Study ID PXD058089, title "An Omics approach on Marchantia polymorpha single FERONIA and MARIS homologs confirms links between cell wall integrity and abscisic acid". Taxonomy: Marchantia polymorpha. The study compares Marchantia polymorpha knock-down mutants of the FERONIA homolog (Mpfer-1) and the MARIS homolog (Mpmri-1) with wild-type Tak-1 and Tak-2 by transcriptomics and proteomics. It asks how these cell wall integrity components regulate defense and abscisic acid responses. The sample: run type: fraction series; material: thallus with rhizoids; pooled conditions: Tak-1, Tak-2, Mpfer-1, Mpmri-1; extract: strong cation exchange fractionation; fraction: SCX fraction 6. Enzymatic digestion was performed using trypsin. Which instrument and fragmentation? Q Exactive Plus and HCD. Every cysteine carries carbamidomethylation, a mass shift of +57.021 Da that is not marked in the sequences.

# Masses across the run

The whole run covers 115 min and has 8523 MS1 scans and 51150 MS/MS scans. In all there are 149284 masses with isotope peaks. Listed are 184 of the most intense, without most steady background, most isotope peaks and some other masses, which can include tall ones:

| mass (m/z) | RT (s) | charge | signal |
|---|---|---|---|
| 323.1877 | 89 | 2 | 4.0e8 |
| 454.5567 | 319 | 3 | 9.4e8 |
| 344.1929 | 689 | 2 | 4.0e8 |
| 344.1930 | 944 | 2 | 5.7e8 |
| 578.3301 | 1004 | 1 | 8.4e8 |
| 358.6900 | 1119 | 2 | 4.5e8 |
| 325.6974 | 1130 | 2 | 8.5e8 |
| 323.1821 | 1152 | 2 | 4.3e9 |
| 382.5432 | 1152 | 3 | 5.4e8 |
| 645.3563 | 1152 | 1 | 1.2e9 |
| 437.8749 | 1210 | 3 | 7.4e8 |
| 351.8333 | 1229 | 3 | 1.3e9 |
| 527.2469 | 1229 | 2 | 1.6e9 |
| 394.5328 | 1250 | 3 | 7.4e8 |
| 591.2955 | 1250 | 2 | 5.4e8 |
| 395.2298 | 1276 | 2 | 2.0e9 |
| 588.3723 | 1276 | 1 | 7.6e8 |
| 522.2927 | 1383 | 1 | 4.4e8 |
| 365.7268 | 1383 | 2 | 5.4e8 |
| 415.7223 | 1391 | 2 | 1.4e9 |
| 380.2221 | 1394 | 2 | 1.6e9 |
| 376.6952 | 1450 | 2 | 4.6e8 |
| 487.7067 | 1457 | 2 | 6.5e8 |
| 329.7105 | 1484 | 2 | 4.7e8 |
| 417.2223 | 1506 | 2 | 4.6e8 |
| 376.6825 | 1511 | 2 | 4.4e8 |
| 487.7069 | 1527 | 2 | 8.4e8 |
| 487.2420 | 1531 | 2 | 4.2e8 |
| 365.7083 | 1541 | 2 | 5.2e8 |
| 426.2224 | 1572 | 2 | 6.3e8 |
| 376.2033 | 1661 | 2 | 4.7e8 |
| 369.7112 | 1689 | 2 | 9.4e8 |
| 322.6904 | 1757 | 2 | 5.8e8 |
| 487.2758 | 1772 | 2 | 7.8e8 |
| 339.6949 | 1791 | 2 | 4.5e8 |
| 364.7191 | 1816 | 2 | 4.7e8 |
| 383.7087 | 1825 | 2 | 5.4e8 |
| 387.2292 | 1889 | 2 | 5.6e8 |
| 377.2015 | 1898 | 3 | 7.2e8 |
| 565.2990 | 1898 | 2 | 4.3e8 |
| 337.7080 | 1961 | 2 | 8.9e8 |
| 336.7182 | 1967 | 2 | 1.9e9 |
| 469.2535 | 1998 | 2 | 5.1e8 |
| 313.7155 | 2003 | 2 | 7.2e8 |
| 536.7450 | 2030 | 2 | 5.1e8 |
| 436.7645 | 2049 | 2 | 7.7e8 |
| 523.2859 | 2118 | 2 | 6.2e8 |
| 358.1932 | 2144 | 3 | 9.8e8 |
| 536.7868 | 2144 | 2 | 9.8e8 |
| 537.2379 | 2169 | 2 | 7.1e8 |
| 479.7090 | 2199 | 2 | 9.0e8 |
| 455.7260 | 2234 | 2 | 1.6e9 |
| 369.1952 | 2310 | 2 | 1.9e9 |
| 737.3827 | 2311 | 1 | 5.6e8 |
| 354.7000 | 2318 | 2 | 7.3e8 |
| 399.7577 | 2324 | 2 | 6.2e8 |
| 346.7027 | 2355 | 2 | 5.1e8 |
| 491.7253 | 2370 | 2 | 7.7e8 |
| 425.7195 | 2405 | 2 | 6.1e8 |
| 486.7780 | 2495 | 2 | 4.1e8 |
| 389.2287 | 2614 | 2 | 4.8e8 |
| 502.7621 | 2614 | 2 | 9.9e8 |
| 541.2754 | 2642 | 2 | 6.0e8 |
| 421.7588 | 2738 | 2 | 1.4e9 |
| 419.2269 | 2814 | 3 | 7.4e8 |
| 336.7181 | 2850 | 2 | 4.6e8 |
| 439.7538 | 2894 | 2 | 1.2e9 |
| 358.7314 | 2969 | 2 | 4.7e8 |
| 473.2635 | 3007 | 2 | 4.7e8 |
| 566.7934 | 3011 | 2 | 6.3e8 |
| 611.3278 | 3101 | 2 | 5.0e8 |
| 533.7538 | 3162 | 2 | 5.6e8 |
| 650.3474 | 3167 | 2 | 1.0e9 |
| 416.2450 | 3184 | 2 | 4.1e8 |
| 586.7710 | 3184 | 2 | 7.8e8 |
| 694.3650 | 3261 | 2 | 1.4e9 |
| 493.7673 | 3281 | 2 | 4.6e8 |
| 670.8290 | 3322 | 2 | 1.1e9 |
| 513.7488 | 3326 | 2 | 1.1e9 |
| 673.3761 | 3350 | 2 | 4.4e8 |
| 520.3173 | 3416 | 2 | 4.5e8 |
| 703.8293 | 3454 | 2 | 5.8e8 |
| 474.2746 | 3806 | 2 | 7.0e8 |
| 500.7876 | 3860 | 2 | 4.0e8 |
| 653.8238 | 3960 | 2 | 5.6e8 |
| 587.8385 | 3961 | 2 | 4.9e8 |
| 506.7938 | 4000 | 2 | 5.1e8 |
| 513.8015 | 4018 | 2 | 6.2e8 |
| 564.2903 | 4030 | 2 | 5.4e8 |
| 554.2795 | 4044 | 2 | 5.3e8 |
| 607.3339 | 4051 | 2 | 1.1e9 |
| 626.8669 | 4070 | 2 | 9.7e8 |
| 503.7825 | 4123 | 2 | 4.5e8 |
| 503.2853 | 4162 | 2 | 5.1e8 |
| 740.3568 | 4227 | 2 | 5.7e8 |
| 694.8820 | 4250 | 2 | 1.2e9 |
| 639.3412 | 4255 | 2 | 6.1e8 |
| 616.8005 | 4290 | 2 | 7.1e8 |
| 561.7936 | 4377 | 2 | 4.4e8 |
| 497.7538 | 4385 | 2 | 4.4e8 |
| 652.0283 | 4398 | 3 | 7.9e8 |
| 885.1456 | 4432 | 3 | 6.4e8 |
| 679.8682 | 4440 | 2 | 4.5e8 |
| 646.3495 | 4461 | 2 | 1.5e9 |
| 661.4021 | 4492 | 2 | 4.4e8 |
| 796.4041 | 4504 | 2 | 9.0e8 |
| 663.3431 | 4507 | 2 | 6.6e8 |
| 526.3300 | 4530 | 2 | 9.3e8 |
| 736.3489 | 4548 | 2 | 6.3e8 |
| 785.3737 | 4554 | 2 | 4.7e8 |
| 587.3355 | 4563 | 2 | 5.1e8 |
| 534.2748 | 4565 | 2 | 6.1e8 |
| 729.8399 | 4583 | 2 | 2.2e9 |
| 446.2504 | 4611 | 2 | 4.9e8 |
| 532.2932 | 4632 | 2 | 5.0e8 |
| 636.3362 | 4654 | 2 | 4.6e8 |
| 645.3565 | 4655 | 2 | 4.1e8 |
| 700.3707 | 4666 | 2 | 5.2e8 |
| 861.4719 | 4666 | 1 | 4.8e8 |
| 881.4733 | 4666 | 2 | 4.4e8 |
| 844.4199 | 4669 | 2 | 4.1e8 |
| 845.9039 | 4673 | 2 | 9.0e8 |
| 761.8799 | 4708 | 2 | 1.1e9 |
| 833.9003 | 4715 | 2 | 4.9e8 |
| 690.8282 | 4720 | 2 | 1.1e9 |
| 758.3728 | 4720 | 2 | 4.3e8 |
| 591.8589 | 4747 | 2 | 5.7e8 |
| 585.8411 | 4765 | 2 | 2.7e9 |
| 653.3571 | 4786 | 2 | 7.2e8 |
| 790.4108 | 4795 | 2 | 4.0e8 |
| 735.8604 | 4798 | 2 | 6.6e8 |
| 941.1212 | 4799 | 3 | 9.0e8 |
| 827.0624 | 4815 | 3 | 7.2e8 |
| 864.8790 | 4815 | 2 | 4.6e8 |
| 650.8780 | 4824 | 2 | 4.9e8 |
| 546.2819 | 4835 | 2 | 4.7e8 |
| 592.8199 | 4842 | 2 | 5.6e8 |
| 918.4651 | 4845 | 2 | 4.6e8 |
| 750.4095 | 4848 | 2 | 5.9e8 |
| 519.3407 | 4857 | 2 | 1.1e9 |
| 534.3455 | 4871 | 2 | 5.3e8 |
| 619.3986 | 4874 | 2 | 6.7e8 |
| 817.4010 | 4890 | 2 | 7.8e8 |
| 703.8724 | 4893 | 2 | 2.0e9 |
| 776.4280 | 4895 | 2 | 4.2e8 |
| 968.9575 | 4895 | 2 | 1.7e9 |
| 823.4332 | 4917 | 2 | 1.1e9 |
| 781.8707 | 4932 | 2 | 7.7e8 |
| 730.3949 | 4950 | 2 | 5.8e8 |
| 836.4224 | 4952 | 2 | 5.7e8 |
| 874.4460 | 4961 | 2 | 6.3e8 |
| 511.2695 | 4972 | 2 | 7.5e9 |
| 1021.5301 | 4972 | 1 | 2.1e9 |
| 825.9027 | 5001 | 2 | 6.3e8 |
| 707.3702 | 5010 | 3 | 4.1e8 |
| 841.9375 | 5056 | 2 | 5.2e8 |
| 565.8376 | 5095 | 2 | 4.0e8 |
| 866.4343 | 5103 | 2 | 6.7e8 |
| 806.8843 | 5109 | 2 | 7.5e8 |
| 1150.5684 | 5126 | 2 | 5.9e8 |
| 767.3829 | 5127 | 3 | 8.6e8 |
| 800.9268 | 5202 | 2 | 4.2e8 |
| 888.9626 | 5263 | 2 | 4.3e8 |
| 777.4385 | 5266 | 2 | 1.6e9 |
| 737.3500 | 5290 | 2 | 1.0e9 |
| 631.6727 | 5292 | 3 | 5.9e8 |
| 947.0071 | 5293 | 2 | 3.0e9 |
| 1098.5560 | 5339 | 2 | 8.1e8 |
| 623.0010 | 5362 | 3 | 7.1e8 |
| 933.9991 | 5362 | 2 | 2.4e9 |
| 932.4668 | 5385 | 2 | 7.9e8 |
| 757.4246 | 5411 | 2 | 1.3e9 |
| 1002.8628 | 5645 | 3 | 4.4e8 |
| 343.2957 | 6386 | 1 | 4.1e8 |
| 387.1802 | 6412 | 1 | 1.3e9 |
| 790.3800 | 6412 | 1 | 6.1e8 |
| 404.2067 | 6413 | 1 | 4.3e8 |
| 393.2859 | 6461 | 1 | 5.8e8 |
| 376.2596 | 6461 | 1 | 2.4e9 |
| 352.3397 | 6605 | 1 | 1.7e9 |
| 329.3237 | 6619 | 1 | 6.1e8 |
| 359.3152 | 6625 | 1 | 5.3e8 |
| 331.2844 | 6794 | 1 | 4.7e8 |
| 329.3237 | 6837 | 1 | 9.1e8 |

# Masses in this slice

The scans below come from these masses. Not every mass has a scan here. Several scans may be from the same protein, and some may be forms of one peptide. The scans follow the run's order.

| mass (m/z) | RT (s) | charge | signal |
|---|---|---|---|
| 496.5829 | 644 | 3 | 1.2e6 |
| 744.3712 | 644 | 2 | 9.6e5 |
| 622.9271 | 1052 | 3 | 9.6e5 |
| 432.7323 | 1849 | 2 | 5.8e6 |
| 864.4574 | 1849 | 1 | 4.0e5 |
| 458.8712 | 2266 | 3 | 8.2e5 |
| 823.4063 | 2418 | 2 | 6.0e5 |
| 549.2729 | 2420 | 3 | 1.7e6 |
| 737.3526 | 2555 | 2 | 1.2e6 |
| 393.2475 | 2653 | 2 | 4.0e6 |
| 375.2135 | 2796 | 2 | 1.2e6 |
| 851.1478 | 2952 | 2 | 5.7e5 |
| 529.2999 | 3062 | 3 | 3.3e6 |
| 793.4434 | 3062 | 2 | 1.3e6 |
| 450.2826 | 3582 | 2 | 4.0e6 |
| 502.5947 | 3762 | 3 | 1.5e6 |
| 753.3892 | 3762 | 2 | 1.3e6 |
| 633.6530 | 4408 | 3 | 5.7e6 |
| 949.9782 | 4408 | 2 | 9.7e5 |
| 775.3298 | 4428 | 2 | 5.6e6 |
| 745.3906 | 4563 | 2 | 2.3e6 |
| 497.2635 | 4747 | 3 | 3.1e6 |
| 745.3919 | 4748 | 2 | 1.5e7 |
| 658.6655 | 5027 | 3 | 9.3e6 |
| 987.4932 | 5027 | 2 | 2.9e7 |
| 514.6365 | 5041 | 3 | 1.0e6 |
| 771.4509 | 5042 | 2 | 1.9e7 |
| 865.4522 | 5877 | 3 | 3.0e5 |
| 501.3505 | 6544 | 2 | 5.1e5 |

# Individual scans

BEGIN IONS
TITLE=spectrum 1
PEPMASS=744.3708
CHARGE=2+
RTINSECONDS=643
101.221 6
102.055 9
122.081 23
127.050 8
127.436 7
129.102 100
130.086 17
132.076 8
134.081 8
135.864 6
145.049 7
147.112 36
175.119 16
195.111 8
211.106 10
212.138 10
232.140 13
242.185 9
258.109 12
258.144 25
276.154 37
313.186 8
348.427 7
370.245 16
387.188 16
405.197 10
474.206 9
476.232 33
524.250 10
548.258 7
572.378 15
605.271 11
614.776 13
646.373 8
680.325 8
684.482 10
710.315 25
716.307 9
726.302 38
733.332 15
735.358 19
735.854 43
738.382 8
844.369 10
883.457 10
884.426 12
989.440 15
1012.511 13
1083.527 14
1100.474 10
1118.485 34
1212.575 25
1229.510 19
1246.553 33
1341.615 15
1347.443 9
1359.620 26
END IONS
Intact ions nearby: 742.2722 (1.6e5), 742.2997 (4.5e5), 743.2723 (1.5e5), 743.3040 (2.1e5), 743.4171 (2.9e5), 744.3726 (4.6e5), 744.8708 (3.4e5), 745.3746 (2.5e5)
Peptide call: KLQEQQQEAEEK
Match probability: 0.99
Source protein: ABC1 atypical kinase-like domain-containing protein (AXG93_3960s1450, A0A176VH72)
Assignments:
y1-H2O	129.102
precursor-NH3++	735.854
y2	276.154
y1	147.112
y9	1118.485
y10	1246.553
y4	476.232
y11	1359.620
b10	1212.575
y2-H2O	258.144
y10-NH3	1229.510
precursor-H2O++	735.358
y1-NH3	130.086
b3	370.245
y3-H2O	387.188
y8	989.440
b11	1341.615
y6	733.332
b9	1083.527
b8	1012.511
y10-H2O++	614.776
QE internal	258.109
y5	605.271
y7-NH3	844.369
y3	405.197
b7	883.457
y9-H2O	1100.474
imm(E)	102.055
b2	242.185
y6-NH3	716.307
y11++	680.325
b6-NH3	738.382

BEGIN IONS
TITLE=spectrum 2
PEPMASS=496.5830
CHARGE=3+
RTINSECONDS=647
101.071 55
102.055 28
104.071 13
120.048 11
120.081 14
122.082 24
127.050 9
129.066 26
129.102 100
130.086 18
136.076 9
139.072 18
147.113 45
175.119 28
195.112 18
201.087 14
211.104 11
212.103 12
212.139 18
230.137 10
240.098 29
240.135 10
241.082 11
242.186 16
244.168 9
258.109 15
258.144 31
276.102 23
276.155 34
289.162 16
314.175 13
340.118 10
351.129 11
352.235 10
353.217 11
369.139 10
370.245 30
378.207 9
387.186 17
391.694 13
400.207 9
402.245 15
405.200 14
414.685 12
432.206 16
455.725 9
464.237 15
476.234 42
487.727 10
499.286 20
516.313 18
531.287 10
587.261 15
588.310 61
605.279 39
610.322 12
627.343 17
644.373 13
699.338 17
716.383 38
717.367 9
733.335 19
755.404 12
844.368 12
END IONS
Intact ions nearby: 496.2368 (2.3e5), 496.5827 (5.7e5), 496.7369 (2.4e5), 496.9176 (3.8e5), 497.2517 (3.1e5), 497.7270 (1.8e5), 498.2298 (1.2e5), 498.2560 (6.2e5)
Same neutral mass as scan 1, at another charge and at about the same time. Recurring here: scan 1's b2, b3, y1, y2, y3, y4, y5 and y6.
Peptide call: KLQEQQQEAEEK
Match probability: 0.99
Source protein: ABC1 atypical kinase-like domain-containing protein (AXG93_3960s1450, A0A176VH72)
Assignments:
y1-H2O	129.102
imm(Q)	101.071
y1	147.113
y4	476.234
y5	605.279
y2	276.155
y2-H2O	258.144
b3	370.245
imm(E)	102.055
b4	499.286
y6	733.335
y1-NH3	130.086
b5	627.343
y3-H2O	387.186
b2	242.186
y5-H2O	587.261
y3	405.200
b5++	314.175
y7-NH3	844.368
b6	755.404
b5-NH3	610.322
b3-NH3	353.217
b3-H2O	352.235
b6++	378.207

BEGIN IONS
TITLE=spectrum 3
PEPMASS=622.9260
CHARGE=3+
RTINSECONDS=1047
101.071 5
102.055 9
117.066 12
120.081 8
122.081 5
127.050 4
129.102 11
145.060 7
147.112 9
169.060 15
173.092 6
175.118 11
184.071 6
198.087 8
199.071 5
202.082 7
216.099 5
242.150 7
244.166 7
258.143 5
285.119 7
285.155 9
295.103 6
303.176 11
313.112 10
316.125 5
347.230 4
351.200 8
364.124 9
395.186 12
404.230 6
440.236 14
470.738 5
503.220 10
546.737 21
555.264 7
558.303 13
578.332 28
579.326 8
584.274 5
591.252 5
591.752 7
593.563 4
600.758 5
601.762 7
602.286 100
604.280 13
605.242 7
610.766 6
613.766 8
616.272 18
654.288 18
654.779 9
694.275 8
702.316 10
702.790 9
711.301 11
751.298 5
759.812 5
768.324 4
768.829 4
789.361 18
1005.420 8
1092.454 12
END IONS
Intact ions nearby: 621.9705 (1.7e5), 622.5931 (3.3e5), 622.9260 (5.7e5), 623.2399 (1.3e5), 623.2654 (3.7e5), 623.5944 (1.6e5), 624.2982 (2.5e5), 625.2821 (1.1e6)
Peptide call: EGGSNNSQSSESFDHQR at M+1
Match probability: 0.99
Source protein: non-specific serine/threonine protein kinase (AXG93_2116s1370, A0A176VMG0)
Assignments:
y9++	546.737
y11++	654.288
y6	789.361
b2-H2O	169.060
y3	440.236
y9	1092.454
y6++	395.186
y2	303.176
y12++	711.301
y1	175.118
y8++	503.220
b4-H2O	313.112
y12-NH3++	702.790
a1	102.055
imm(F)	120.081
GGS internal	202.082
y10-H2O++	601.762
y4	555.264
GGS-H2O internal	184.071
y10++	610.766
y13-NH3++	759.812
a3	216.099
SNN internal	316.125
imm(Q)	101.071
y13++ isotope	768.829
y13++	768.324

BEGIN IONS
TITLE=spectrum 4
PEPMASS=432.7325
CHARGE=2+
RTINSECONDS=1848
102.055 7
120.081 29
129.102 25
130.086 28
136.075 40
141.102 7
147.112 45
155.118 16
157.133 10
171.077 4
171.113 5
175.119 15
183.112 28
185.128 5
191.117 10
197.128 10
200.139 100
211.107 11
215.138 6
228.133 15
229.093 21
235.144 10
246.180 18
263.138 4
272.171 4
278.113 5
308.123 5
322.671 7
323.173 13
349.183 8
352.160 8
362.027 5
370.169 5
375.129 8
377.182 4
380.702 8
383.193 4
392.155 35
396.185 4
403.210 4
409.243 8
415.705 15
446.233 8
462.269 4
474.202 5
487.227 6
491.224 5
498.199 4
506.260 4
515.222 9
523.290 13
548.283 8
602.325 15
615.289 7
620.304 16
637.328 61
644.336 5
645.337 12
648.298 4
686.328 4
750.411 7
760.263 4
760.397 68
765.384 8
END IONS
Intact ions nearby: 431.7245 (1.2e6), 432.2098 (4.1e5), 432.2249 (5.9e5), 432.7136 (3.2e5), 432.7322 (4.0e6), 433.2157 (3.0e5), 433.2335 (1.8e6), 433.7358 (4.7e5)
Peptide call: NLNNYVK
Match probability: 0.99
Source protein: Cysteine synthase 1 (AXG93_3562s1020, A0A176WTG0)
Assignments:
a2	200.139
y5	637.328
y1	147.112
imm(Y)	136.075
NNY internal	392.155
y1-NH3	130.086
y1-H2O	129.102
NN internal	229.093
y2	246.180
y5-NH3	620.304
b2	228.133
y4	523.290
b2-NH3	211.107
YV-CO internal	235.144
y3	409.243
y6	750.411
NNYV internal	491.224
NY internal	278.113
NYV internal	377.182
y4-NH3	506.260
YV internal	263.138

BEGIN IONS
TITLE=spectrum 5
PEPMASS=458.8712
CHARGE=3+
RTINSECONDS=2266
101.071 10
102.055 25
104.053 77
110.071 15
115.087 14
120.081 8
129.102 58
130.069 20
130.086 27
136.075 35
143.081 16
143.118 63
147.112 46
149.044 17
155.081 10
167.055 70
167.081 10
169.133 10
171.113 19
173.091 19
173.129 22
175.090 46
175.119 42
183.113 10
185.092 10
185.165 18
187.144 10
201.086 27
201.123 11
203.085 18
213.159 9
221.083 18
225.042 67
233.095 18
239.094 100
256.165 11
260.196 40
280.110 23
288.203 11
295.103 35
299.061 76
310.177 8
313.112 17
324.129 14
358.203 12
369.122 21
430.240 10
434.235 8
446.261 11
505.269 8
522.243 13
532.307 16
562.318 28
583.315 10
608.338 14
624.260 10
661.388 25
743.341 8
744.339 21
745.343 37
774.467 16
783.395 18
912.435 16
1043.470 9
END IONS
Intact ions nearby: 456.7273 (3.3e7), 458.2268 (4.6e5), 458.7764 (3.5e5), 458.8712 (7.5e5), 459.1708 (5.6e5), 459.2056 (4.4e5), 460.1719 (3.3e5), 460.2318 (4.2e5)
Peptide call: MAEMEAEHADLK
Match probability: 0.99
Source protein: non-specific serine/threonine protein kinase (AXG93_2116s1370, A0A176VMG0)
Assignments:
imm(M)	104.053
y1-H2O	129.102
y1	147.112
a2	175.090
y2	260.196
y1-NH3	130.086
imm(E)	102.055
y7	783.395
b2	203.085
y8	912.435
imm(H)	110.071
HAD internal	324.129
y9++	522.243
y3-NH3	358.203
y4	446.261
y5	583.315
y9	1043.470

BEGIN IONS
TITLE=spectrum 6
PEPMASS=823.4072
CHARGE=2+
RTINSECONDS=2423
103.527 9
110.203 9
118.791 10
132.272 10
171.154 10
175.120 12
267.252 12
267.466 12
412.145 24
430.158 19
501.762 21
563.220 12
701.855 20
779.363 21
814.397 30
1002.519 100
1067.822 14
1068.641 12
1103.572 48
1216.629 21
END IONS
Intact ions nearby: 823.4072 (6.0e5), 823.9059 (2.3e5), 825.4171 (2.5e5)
Peptide call: ENGEITPSSAIDKER
Match probability: 0.90
Source protein: UPF3 domain-containing protein (AXG93_620s1130, A0A176VTS4)
Assignments:
y9	1002.519
y10	1103.572
precursor-H2O++	814.397
b4-H2O	412.145
y11	1216.629
y9++	501.762
y13++	701.855
b4	430.158
y1	175.120

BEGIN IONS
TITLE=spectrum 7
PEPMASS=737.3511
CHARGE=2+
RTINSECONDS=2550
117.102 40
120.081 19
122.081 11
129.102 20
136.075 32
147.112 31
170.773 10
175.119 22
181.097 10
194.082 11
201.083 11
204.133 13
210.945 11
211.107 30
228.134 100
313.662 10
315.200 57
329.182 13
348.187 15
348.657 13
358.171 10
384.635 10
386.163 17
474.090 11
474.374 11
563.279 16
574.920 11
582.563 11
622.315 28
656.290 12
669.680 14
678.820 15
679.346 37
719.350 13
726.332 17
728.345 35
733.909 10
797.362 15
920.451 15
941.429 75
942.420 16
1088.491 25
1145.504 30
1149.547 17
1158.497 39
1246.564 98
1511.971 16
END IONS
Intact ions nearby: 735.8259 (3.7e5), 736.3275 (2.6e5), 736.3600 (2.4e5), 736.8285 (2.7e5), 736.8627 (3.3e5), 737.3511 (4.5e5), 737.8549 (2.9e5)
Peptide call: VQTGFGSAYNTGSGK
Match probability: 0.99
Source protein: UPF3 domain-containing protein (AXG93_620s1130, A0A176VTS4)
Assignments:
b2	228.134
y13	1246.564
y10	941.429
precursor-H2O++	728.345
imm(Y)	136.075
y1	147.112
b2-NH3	211.107
y11	1088.491
y1-H2O	129.102
imm(F)	120.081
y7	726.332
y6	563.279
y4	348.187
b3	329.182
y2	204.133

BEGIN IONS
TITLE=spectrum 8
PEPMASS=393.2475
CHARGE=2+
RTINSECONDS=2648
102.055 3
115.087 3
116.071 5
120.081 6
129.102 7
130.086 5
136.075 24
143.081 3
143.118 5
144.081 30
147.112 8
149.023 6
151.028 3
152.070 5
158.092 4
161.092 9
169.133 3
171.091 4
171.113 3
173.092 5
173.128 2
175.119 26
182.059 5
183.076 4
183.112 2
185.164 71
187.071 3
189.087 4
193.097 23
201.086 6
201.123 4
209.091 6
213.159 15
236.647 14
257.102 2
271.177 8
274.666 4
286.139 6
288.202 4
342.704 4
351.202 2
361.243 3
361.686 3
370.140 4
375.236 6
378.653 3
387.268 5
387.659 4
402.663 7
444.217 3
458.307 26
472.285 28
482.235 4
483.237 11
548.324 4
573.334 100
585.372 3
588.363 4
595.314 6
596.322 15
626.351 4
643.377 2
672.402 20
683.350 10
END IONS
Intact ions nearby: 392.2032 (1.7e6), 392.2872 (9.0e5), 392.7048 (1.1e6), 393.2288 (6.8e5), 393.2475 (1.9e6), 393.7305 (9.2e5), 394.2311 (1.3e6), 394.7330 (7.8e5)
Peptide call: LVDAVIR
Match probability: 0.99
Source protein: Palmitoyl-protein thioesterase 1 (AXG93_3756s1080, A0A176VGU9)
Assignments:
y5	573.334
a2	185.164
y1	175.119
y4	458.307
y6	672.402
b2	213.159
y2-NH3	271.177
VDA internal	286.139
AV-CO internal	143.118
y3	387.268
y1-NH3	158.092
y2	288.202
DA internal	187.071
AV internal	171.113

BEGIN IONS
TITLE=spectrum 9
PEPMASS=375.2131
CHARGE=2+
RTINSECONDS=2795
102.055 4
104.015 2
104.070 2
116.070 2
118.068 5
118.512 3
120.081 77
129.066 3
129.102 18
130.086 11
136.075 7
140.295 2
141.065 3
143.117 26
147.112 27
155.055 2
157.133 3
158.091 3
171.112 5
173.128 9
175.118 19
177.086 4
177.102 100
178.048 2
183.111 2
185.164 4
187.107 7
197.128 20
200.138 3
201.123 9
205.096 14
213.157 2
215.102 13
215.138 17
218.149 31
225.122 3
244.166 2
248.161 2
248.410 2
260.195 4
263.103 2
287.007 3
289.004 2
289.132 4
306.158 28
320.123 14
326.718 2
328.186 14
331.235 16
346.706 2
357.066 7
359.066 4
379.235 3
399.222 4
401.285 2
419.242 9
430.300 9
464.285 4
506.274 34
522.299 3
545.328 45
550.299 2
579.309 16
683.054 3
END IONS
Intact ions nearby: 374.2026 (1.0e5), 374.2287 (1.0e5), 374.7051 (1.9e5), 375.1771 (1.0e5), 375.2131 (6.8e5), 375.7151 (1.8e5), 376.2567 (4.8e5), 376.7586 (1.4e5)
Peptide call: GFDVIAK
Match probability: 0.95
Source protein: Peroxidase (Mp_1g06820, A0AAF6AMB9)
Assignments:
a2	177.102
imm(F)	120.081
y5	545.328
y2	218.149
y1	147.112
y1-H2O	129.102
y3	331.235
b3	320.123
DVI internal	328.186
b2	205.096
DV internal	215.102
y1-NH3	130.086
y4	430.300
y2-NH3	201.123
DV-CO internal	187.107
DVIA internal	399.222
y2-H2O	200.138
FD internal	263.103
y6++	346.706

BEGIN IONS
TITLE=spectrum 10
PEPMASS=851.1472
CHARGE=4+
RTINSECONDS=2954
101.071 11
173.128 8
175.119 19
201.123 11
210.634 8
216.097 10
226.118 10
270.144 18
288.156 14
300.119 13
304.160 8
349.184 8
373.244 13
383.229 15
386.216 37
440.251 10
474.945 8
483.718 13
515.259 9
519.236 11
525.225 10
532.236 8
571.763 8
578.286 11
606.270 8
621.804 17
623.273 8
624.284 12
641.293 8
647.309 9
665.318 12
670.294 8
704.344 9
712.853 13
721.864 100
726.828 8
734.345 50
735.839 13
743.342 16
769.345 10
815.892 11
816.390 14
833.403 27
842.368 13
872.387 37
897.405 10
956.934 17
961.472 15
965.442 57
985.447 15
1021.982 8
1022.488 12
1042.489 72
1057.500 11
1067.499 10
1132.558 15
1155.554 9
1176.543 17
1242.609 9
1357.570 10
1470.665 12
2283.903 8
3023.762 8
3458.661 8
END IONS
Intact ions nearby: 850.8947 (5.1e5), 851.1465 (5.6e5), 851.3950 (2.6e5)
Peptide call: EHTSSVQQSASSQLPSDPQTQSQQVSNQTER at M+2
Match probability: 0.90
Source protein: UPF3 domain-containing protein (AXG93_620s1130, A0A176VTS4)
Assignments:
y17++	965.442
y6	734.345
y7	833.403
y1	175.119
y17-NH3++	956.934
y10	1176.543
y8	961.472
y7-NH3	816.390
b14++	735.839
b9-H2O++	483.718
PSD internal	300.119
y18++ isotope	1022.488
b14	1470.665
imm(Q)	101.071
b10-H2O++	519.236
y14++	815.892
PSDPQ internal	525.225
b7	769.345
b8	897.405
y5	647.309
y4-H2O	515.259
y2	304.160
b13-H2O++	670.294
b14-H2O++	726.828
b6	641.293
b12-H2O++	606.270
y18++	1021.982
b11++	571.763
b6-H2O	623.273

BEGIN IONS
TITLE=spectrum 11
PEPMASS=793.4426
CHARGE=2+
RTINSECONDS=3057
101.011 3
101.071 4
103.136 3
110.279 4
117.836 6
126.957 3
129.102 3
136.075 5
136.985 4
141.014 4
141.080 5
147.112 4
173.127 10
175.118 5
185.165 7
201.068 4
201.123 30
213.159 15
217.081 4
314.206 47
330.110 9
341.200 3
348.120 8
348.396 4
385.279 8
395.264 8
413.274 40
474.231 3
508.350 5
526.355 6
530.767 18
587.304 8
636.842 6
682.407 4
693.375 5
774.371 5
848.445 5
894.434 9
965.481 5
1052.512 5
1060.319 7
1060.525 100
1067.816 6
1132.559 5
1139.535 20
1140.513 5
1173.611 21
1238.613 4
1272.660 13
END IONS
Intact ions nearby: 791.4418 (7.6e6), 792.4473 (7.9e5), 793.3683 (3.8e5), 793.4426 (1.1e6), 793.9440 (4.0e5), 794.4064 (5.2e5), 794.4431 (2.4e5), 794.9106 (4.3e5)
Peptide call: TVIVIPDTQSQEKK
Match probability: 0.90
Source protein: Cysteine synthase 1 (AXG93_3562s1020, A0A176WTG0)
Assignments:
y9	1060.525
b3	314.206
b4	413.274
b2	201.123
y10	1173.611
y9++	530.767
VI internal	213.159
y11	1272.660
a2	173.127
b4-H2O	395.264
a4	385.279
y10++	587.304
VI-CO internal	185.165
b5	526.355
y11++	636.842
y12++	693.375
y7	848.445
b5-H2O	508.350
imm(Q)	101.071
y1	147.112
DT internal	217.081
y1-H2O	129.102
Probably co-isolated: MSEVSSASVNQSGFR, 2+, precursor 793.37. Ions: y1 175.118, b3 348.120, y8 894.434, y9 965.481, y10 1052.512, y11 1139.535, y12 1238.613

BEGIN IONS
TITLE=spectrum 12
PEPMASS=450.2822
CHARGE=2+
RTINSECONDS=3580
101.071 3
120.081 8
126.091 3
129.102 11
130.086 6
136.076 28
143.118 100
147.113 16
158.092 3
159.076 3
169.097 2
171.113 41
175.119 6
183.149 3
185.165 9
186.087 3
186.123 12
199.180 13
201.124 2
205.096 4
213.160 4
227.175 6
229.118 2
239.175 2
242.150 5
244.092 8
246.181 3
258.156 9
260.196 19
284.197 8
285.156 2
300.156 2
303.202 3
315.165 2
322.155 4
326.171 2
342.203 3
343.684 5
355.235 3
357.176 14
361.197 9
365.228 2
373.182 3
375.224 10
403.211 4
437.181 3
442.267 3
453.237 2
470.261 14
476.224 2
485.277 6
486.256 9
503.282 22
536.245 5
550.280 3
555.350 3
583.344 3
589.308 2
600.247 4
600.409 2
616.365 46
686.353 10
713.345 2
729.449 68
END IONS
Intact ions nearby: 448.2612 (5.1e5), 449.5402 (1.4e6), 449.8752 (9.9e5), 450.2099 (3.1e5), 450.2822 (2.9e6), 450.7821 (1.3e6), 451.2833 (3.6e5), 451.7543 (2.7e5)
Peptide call: AVILQDLK
Match probability: 0.99
Source protein: ABC1 atypical kinase-like domain-containing protein (AXG93_3960s1450, A0A176VH72)
Assignments:
a2	143.118
y6	729.449
y5	616.365
b2	171.113
y4	503.282
y2	260.196
y1	147.113
LQD internal	357.176
ILQD internal	470.261
IL-CO internal	199.180
y1-H2O	129.102
y3	375.224
y4-NH3	486.256
VI-CO internal	185.165
b3	284.197
QD internal	244.092
y1-NH3	130.086
IL internal	227.175
LQ internal	242.150
VI internal	213.160
imm(Q)	101.071
ILQ internal	355.235
DL-CO internal	201.124
DL internal	229.118
y6++	365.228

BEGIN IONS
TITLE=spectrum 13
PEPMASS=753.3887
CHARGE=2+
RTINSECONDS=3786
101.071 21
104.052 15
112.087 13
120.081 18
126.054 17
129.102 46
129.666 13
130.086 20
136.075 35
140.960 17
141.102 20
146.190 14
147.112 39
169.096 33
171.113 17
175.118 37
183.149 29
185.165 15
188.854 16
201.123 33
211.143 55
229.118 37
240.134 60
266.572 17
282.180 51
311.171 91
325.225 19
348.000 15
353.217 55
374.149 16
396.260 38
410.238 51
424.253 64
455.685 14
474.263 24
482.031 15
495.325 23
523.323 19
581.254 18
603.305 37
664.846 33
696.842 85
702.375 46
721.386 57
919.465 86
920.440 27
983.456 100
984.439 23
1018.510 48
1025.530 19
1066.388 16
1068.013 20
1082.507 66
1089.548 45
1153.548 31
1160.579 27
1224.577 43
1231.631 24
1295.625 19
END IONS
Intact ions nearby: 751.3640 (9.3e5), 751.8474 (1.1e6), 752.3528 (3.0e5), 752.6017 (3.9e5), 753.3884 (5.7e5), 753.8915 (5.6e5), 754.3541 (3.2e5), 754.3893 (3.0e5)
Peptide call: LPAAAVGDM[Oxidation]VM[Oxidation]ATVK
Match probability: 0.99
Source protein: 60S ribosomal protein L23 (AXG93_2891s1450, A0A176WLT4)
Assignments:
y9	983.456
PAAA internal	311.171
y14++	696.842
y10	1082.507
b5	424.253
PAA internal	240.134
precursor-CH4SO++	721.386
b4	353.217
b2	211.143
PAAAV internal	410.238
b3	282.180
y1-H2O	129.102
y11-CH4SO	1089.548
y12	1224.577
y1	147.112
a5	396.260
y14-CH4SO++	664.846
y11	1153.548
a2	183.149
y13-CH4SO	1231.631
a6	495.325
y1-NH3	130.086
b6	523.323
y13	1295.625
imm(M)	104.052

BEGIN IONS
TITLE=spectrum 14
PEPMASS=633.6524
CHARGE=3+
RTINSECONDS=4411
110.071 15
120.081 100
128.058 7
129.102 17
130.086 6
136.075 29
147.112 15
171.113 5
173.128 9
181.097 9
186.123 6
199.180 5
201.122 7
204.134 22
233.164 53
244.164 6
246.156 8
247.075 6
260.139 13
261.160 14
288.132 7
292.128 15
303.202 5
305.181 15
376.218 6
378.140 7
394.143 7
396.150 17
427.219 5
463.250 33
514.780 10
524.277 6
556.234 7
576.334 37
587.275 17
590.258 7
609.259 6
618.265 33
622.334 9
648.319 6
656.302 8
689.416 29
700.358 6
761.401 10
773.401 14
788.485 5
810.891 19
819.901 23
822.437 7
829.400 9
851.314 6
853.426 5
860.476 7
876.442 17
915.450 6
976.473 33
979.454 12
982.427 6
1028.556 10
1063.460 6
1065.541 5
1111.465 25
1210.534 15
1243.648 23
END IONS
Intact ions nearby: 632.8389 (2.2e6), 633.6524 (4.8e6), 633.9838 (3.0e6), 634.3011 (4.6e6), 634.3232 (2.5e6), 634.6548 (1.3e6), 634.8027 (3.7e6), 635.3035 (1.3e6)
Peptide call: FLEEHPGGDEVLLSATGK
Match probability: 0.99
Source protein: Cytochrome b5 heme-binding domain-containing protein (AXG93_2423s1080, A0A176VQE7)
Assignments:
imm(F)	120.081
a2	233.164
y6	576.334
y5	463.250
y7	689.416
b10	1111.465
y13	1243.648
y16++	819.901
y2	204.134
y16-H2O++	810.891
y17++	876.442
EEH internal	396.150
y1-H2O	129.102
y1	147.112
y3	305.181
imm(H)	110.071
b11	1210.534
b2	261.160
y13++	622.334
LS-CO internal	173.128
b5	656.302
b10++	556.234
LS internal	201.122
EEH-H2O internal	378.140
y1-NH3	130.086
y4	376.218
b9	982.427
y2-H2O	186.123
y8	788.485
Probably co-isolated: YQFELPEDAR, 2+, precursor 634.30. Ions: y2 246.156, b2 292.128, y5 587.275, y6 700.358, y7 829.400, y8 976.473

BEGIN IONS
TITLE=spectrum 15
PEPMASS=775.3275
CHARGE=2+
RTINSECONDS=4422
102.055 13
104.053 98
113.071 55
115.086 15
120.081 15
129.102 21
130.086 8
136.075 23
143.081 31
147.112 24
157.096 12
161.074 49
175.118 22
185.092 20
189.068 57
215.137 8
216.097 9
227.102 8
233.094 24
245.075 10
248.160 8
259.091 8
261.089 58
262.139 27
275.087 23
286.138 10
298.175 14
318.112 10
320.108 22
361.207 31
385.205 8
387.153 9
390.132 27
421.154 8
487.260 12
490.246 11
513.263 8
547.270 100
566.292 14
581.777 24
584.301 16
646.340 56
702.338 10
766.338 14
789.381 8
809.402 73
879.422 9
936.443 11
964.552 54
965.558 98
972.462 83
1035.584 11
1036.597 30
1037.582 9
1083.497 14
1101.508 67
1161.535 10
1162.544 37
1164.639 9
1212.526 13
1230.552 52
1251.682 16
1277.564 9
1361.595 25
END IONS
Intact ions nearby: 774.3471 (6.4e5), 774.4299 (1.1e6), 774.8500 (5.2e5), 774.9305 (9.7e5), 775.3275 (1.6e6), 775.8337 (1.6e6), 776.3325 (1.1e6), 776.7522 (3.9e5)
Peptide call: GMMEEYYVGEVDK
Match probability: 0.90
Source protein: Cytochrome b5 heme-binding domain-containing protein (AXG93_2423s1080, A0A176VQE7)
Assignments:
y5	547.270
imm(M)	104.053
y8	972.462
y7	809.402
y9	1101.508
ME internal	261.089
b2	189.068
y6	646.340
y10	1230.552
a2	161.074
y3	361.207
MEE internal	390.132
y2	262.139
y11	1361.595
y1	147.112
ME-CO internal	233.094
imm(Y)	136.075
b3	320.108
y1-H2O	129.102
y9-H2O	1083.497
imm(E)	102.055
VG internal	157.096
y4	490.246
VGE internal	286.138
y1-NH3	130.086
VGEV internal	385.205
EE internal	259.091

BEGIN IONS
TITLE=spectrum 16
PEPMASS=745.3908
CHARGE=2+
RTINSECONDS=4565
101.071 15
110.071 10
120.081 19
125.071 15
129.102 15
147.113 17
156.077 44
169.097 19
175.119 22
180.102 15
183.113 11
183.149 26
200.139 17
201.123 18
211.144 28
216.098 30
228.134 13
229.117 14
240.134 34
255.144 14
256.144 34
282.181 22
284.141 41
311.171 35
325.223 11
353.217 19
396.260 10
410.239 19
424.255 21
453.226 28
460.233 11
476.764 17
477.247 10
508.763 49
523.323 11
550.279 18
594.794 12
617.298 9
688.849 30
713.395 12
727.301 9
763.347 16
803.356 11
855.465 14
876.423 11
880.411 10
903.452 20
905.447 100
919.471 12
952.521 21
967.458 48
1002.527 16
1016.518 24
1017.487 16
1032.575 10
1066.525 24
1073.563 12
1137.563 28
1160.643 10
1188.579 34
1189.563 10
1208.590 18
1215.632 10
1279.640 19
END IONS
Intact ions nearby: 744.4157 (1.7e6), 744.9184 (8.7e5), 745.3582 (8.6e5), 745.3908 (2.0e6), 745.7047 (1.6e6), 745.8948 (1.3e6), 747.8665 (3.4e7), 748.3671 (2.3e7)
Compared with scan 13, the neutral mass is about 16.00 Da lighter. Shared peaks include that scan's b2, b3, b4, b5, b6 and y1. Moved by the same mass: scan 13's y9 to 967.458, y10 to 1066.525, y11 to 1137.563, y12 to 1208.590, y13 to 1279.640.
Peptide call: LPAAAVGDMVM[Oxidation]ATVK
Match probability: 0.55
Other candidates: LPAAAVGDM[Oxidation]VMATVK [0.45]
Source protein: 60S ribosomal protein L23 (AXG93_2891s1450, A0A176WLT4)
Assignments for the first candidate:
y9	967.458
PAAA internal	311.171
PAA internal	240.134
y14++	688.849
y11	1137.563
b2	211.144
a2	183.149
y10	1066.525
b3	282.181
b5	424.255
b4	353.217
PAAAV internal	410.239
y13	1279.640
y12	1208.590
y1	147.113
y10-CH4SO	1002.527
y1-H2O	129.102
AVG internal	228.134
precursor-CH4SO++	713.395
y11-CH4SO	1073.563
b6	523.323
a4	325.223
a5	396.260
y13-CH4SO	1215.632

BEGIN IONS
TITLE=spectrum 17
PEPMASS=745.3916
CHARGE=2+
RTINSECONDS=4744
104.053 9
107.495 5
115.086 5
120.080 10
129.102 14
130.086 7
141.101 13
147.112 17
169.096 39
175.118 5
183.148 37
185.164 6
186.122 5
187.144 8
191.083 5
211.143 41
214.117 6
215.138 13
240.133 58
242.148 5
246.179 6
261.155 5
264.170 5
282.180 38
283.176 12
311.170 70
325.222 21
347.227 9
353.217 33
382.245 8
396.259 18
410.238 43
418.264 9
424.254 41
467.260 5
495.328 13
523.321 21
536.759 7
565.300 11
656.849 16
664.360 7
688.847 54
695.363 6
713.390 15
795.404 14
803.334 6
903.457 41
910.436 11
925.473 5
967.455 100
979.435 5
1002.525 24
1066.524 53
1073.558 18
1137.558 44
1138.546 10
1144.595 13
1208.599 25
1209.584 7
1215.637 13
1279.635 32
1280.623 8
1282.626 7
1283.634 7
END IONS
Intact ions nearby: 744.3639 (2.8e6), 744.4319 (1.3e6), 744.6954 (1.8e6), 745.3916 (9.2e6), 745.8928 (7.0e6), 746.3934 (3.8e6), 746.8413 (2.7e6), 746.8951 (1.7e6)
Against scan 13, the neutral mass is about 15.99 Da lighter. The peaks in common include that scan's b2, b3, b4, b5, b6 and y1. Shifted by that mass: that scan's y9 to 967.455, y10 to 1066.524, y11 to 1137.558, y12 to 1208.599, y13 to 1279.635.
Peptide call: LPAAAVGDMVM[Oxidation]ATVK
Match probability: 0.99
Source protein: 60S ribosomal protein L23 (AXG93_2891s1450, A0A176WLT4)
Assignments:
y9	967.455
PAAA internal	311.170
PAA internal	240.133
y14++	688.847
y10	1066.524
y11	1137.558
PAAAV internal	410.238
y9-CH4SO	903.457
b2	211.143
b5	424.254
PA internal	169.096
b3	282.180
a2	183.148
b4	353.217
y13	1279.635
y12	1208.599
y10-CH4SO	1002.525
b6	523.321
a4	325.222
y11-CH4SO	1073.558
a5	396.259
y1	147.112
y14-CH4SO++	656.849
precursor-CH4SO++	713.390
y7	795.404
y1-H2O	129.102
y12-CH4SO	1144.595
PA-CO internal	141.101
y13-CH4SO	1215.637
a6	495.328
y8	910.436
y5	565.300
imm(M)	104.053
y4	418.264
y3	347.227
y6	664.360
y1-NH3	130.086
AAA internal	214.117
y2	246.179
b8	695.363
AAV internal	242.148
b3-H2O	264.170
b10	925.473
PAAAVG internal	467.260

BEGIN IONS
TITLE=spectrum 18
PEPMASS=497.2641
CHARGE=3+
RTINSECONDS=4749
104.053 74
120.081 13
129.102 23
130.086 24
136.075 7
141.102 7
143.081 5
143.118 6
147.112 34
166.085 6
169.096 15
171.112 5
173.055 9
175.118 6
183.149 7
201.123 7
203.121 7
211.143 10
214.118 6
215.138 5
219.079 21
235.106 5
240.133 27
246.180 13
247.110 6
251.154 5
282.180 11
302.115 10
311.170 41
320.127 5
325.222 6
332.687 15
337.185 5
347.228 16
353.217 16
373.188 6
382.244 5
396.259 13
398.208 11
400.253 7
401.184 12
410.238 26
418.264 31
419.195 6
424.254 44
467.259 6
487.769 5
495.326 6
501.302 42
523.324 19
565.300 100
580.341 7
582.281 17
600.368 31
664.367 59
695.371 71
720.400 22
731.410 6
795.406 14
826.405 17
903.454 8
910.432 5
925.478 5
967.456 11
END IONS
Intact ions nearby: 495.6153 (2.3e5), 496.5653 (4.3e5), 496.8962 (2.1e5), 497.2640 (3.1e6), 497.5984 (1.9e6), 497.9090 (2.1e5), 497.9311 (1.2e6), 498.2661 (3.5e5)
The same neutral mass as scan 17, at another charge and at about the same time. The peaks in common include scan 17's y2, y3, y4, y5, y6, y7, y8 and y9.
Peptide call: LPAAAVGDMVM[Oxidation]ATVK
Match probability: 0.99
Source protein: 60S ribosomal protein L23 (AXG93_2891s1450, A0A176WLT4)
Assignments:
y5	565.300
imm(M)	104.053
b8	695.371
y6	664.367
b5	424.254
y5-CH4SO	501.302
PAAA internal	311.170
y1	147.112
y6-CH4SO	600.368
y4	418.264
PAA internal	240.133
PAAAV internal	410.238
y1-NH3	130.086
y1-H2O	129.102
M[Oxidation]A internal	219.079
b6	523.324
b9	826.405
b4	353.217
y3	347.228
y6++	332.687
PA internal	169.096
y7	795.406
y2	246.180
a5	396.259
y7++	398.208
b3	282.180
y9	967.456
M[Oxidation]AT-H2O internal	302.115
b2	211.143
GD internal	173.055
y9-CH4SO	903.454
a2	183.149
y4-NH3++	201.123
y4-H2O	400.253
b7	580.341
PA-CO internal	141.102
y7-CH4SO	731.410
a6	495.326
VM[Oxidation]AT internal	419.195
VM[Oxidation] internal	247.110
a4	325.222
AV-CO internal	143.118
AAA internal	214.118
PAAAVG internal	467.259
AA internal	143.081
M[Oxidation]AT internal	320.127
b10	925.478
AV internal	171.112
y8	910.432

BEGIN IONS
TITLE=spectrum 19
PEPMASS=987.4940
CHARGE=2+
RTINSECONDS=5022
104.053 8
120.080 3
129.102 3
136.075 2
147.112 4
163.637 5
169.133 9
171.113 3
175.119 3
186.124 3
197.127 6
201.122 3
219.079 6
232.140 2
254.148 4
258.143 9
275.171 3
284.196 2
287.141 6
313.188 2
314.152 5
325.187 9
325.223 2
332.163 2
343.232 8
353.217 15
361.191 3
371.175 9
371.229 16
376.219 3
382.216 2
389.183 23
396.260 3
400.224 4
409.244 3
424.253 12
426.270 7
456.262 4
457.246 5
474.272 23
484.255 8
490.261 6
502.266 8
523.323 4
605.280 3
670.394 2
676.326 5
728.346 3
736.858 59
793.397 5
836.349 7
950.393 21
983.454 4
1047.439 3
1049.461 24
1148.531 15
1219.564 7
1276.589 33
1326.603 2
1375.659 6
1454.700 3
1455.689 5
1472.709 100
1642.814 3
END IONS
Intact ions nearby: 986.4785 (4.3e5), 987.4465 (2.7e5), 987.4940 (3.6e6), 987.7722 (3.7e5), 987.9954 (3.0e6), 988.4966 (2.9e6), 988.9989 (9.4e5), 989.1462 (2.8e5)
Peptide call: MSLGLPVGAVVNCADNTGAK
Match probability: 0.99
Source protein: 60S ribosomal protein L23 (AXG93_2891s1450, A0A176WLT4)
Assignments:
y15	1472.709
y15++	736.858
y13	1276.589
y10	1049.461
b4	389.183
a5	474.272
y9	950.393
SLGL internal	371.229
y11	1148.531
PVGAV internal	424.253
PV-CO internal	169.133
y3-NH3	258.143
PVGA internal	325.187
b4-H2O	371.175
b5	502.266
b5-H2O	484.255
imm(M)	104.053
y12	1219.564
y8	836.349
y14	1375.659
y5	490.261
PV internal	197.127
b2	219.079
b3-H2O	314.152
y7	676.326
y16++	793.397
y15-NH3	1455.689
PVGAVV internal	523.323
y1	147.112
PVG internal	254.148
y2-NH3	201.122
y15-H2O	1454.700
y15-NH3++	728.346
y6	605.280
a4	361.191
y3	275.171
y4	376.219
LG internal	171.113
y17	1642.814
y1-H2O	129.102
b3	332.163
VVN internal	313.188
LGL internal	284.196

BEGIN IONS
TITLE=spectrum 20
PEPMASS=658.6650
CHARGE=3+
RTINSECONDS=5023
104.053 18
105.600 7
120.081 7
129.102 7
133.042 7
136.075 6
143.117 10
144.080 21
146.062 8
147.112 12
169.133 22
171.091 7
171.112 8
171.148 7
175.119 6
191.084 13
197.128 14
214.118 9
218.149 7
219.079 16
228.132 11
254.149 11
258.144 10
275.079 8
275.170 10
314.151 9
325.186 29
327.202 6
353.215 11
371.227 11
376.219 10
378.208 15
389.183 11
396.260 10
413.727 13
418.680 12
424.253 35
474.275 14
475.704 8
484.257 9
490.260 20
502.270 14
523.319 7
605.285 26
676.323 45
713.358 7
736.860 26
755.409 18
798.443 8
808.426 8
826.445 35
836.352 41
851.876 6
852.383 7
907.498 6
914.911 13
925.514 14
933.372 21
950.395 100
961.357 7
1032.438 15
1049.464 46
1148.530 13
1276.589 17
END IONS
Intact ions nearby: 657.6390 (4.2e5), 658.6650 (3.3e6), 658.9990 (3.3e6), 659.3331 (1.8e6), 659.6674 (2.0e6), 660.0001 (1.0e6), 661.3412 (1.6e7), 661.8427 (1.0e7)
The same neutral mass as scan 19, in a different charge state and at about the same time. Recurring here: that scan's y6, y7, y8, y9, y10, y11, y13 and y15++.
Peptide call: MSLGLPVGAVVNCADNTGAK
Match probability: 0.99
Source protein: 60S ribosomal protein L23 (AXG93_2891s1450, A0A176WLT4)
Assignments:
y9	950.395
y10	1049.464
y7	676.323
y8	836.352
b9	826.445
PVGAV internal	424.253
PVGA internal	325.186
y15++	736.860
y6	605.285
PV-CO internal	169.133
y9-NH3	933.372
y5	490.260
b8	755.409
imm(M)	104.053
y13	1276.589
b2	219.079
y10-NH3	1032.438
b5	502.270
b10	925.514
PV internal	197.128
a5	474.275
a2	191.084
y11	1148.530
y1	147.112
y8++	418.680
PVG internal	254.149
VGA internal	228.132
SLGL internal	371.227
b4	389.183
y3	275.170
y3-NH3	258.144
LG-CO internal	143.117
y4	376.219
b5-H2O	484.257
b3-H2O	314.151
VN internal	214.118
LG internal	171.112
NC internal	275.079
y9++	475.704
imm(C(cam))	133.042
PVGAVV internal	523.319
y2	218.149
y1-H2O	129.102
b10-H2O	907.498
VGAV internal	327.202

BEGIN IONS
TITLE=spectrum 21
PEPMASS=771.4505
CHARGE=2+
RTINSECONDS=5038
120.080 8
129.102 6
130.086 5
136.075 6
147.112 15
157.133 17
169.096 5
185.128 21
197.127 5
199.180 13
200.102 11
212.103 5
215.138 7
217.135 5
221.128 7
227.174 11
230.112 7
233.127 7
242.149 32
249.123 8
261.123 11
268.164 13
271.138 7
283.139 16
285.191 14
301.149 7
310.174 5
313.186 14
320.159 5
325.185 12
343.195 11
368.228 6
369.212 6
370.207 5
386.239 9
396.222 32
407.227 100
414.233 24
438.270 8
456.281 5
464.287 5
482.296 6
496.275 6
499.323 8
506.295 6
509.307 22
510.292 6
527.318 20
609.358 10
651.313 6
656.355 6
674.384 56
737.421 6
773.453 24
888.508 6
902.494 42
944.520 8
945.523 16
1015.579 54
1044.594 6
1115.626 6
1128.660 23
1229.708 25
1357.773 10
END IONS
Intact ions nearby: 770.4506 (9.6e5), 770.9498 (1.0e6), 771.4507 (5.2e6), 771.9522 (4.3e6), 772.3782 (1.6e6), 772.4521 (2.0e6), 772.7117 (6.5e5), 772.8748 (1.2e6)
Peptide call: IAGATLIEVPAVPYK
Match probability: 0.99
Source protein: Cysteine synthase 1 (AXG93_3562s1020, A0A176WTG0)
Assignments:
y3	407.227
y6	674.384
y9	1015.579
y8	902.494
b5-H2O	396.222
b3	242.149
y11	1229.708
b5	414.233
y7	773.453
y10	1128.660
b6-H2O	509.307
b2	185.128
b6	527.318
a2	157.133
y1	147.112
b4	313.186
a4	285.191
VPA internal	268.164
LI-CO internal	199.180
PY internal	261.123
AGA internal	200.102
LI internal	227.174
GATL internal	343.195
y13	1357.773
a5	386.239
a6	499.323
GAT internal	230.112
AGAT internal	301.149
TL internal	215.138
PY-CO internal	233.127
y1-H2O	129.102
y4	506.295
imm(Y)	136.075
y2	310.174
PA internal	169.096
GAT-H2O internal	212.103
VP internal	197.127
y1-NH3	130.086

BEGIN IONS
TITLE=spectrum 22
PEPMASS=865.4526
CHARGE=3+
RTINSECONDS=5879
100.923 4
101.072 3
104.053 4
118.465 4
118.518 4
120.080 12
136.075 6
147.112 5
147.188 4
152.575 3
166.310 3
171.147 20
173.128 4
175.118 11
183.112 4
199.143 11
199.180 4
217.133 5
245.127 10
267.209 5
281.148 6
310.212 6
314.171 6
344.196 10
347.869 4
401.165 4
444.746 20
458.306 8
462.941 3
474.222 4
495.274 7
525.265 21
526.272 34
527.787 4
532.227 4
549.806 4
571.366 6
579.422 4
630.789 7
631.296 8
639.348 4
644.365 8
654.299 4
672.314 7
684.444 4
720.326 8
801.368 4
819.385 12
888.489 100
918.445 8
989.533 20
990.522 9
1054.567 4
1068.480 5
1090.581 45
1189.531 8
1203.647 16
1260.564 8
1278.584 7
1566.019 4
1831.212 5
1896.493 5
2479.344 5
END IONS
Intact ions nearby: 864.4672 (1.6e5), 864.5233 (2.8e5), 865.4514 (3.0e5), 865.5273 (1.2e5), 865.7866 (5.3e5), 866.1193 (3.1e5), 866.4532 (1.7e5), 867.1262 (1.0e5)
Peptide call: VVDGETAFVSDSALLTTPFADALVR
Match probability: 0.99
Source protein: Peroxidase (Mp_1g06820, A0AAF6AMB9)
Assignments:
y8	888.489
y10	1090.581
y9	989.533
y8++	444.746
a2	171.147
y11	1203.647
imm(F)	120.080
b8	819.385
y1	175.118
b2	199.143
PF internal	245.127
b13-H2O	1260.564
b9	918.445
b12-H2O	1189.531
y4	458.306
y6	644.365
b13	1278.584
b7	672.314
y9++	495.274
b3	314.171
PF-CO internal	217.133
VDGE internal	401.165
b8-H2O	801.368
b7-H2O	654.299

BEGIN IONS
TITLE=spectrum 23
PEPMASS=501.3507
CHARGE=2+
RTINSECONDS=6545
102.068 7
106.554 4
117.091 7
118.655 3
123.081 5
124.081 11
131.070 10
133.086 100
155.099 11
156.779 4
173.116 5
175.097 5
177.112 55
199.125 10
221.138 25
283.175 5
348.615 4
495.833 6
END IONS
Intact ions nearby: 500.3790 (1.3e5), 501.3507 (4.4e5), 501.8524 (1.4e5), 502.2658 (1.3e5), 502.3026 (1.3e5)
Peptide call: none found

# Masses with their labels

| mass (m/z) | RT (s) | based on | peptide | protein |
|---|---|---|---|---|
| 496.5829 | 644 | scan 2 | KLQEQQQEAEEK | ABC1 atypical kinase-like domain-containing protein (A0A176VH72) |
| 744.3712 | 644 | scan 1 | KLQEQQQEAEEK | ABC1 atypical kinase-like domain-containing protein (A0A176VH72) |
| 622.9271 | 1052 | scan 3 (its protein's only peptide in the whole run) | EGGSNNSQSSESFDHQR at M+1 | non-specific serine/threonine protein kinase (A0A176VMG0) (rests on one peptide) |
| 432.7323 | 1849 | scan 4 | NLNNYVK | Cysteine synthase 1 (A0A176WTG0) |
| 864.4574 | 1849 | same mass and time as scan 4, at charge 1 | NLNNYVK | Cysteine synthase 1 (A0A176WTG0) |
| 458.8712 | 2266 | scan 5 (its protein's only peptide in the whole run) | MAEMEAEHADLK | non-specific serine/threonine protein kinase (A0A176VMG0) (rests on one peptide) |
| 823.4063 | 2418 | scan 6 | ENGEITPSSAIDKER | UPF3 domain-containing protein (A0A176VTS4) |
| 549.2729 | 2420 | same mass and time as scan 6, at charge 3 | ENGEITPSSAIDKER | UPF3 domain-containing protein (A0A176VTS4) |
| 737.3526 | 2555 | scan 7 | VQTGFGSAYNTGSGK | UPF3 domain-containing protein (A0A176VTS4) |
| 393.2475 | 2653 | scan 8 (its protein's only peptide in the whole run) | LVDAVIR | Palmitoyl-protein thioesterase 1 (A0A176VGU9) (rests on one peptide) |
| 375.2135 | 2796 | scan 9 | GFDVIAK | Peroxidase (A0AAF6AMB9) |
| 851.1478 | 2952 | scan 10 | EHTSSVQQSASSQLPSDPQTQSQQVSNQTER at M+2 | UPF3 domain-containing protein (A0A176VTS4) |
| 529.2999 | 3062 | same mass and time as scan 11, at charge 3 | TVIVIPDTQSQEKK | Cysteine synthase 1 (A0A176WTG0) |
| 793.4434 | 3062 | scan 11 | TVIVIPDTQSQEKK | Cysteine synthase 1 (A0A176WTG0) |
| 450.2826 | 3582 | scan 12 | AVILQDLK | ABC1 atypical kinase-like domain-containing protein (A0A176VH72) |
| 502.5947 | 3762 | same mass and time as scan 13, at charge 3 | LPAAAVGDM[Oxidation]VM[Oxidation]ATVK | 60S ribosomal protein L23 (A0A176WLT4) |
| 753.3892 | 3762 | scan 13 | LPAAAVGDM[Oxidation]VM[Oxidation]ATVK | 60S ribosomal protein L23 (A0A176WLT4) |
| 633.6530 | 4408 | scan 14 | FLEEHPGGDEVLLSATGK | Cytochrome b5 heme-binding domain-containing protein (A0A176VQE7) |
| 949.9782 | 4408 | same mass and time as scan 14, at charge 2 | FLEEHPGGDEVLLSATGK | Cytochrome b5 heme-binding domain-containing protein (A0A176VQE7) |
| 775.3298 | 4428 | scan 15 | GMMEEYYVGEVDK | Cytochrome b5 heme-binding domain-containing protein (A0A176VQE7) |
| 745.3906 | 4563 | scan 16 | LPAAAVGDMVM[Oxidation]ATVK (site uncertain) | 60S ribosomal protein L23 (A0A176WLT4) |
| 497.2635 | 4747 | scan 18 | LPAAAVGDMVM[Oxidation]ATVK | 60S ribosomal protein L23 (A0A176WLT4) |
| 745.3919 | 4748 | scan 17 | LPAAAVGDMVM[Oxidation]ATVK | 60S ribosomal protein L23 (A0A176WLT4) |
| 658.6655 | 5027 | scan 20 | MSLGLPVGAVVNCADNTGAK | 60S ribosomal protein L23 (A0A176WLT4) |
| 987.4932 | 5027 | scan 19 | MSLGLPVGAVVNCADNTGAK | 60S ribosomal protein L23 (A0A176WLT4) |
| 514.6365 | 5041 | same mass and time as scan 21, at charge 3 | IAGATLIEVPAVPYK | Cysteine synthase 1 (A0A176WTG0) |
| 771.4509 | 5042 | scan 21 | IAGATLIEVPAVPYK | Cysteine synthase 1 (A0A176WTG0) |
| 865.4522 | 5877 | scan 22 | VVDGETAFVSDSALLTTPFADALVR | Peroxidase (A0AAF6AMB9) |
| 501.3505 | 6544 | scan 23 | unlabelled | - |

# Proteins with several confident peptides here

- Scans 1, 2 and 12: 2 peptides of ABC1 atypical kinase-like domain-containing protein (AXG93_3960s1450, A0A176VH72). These scans cover residues 184-191 and 424-435 of its 997 residues.
- Scans 3 and 5: 2 peptides of non-specific serine/threonine protein kinase (AXG93_2116s1370, A0A176VMG0). These scans cover residues 162-173 and 432-448 of its 868 residues.
- Scans 4, 11 and 21: 3 peptides of Cysteine synthase 1 (AXG93_3562s1020, A0A176WTG0). These scans cover residues 140-153 and 158-179 of its 445 residues.
- Scans 6, 7 and 10: 3 peptides of UPF3 domain-containing protein (AXG93_620s1130, A0A176VTS4). These scans cover residues 551-581, 745-759 and 815-829 of its 1005 residues.
- Scans 9 and 22: 2 peptides of Peroxidase (Mp_1g06820, A0AAF6AMB9). These scans cover residues 111-117 and 273-297 of its 338 residues.
- Scans 13, 16, 17, 18, 19 and 20: 2 peptides of 60S ribosomal protein L23 (AXG93_2891s1450, A0A176WLT4). These scans cover residues 72-91 and 108-122 of its 196 residues.
- Scans 14 and 15: 2 peptides of Cytochrome b5 heme-binding domain-containing protein (AXG93_2423s1080, A0A176VQE7). These scans cover residues 35-52 and 69-81 of its 134 residues.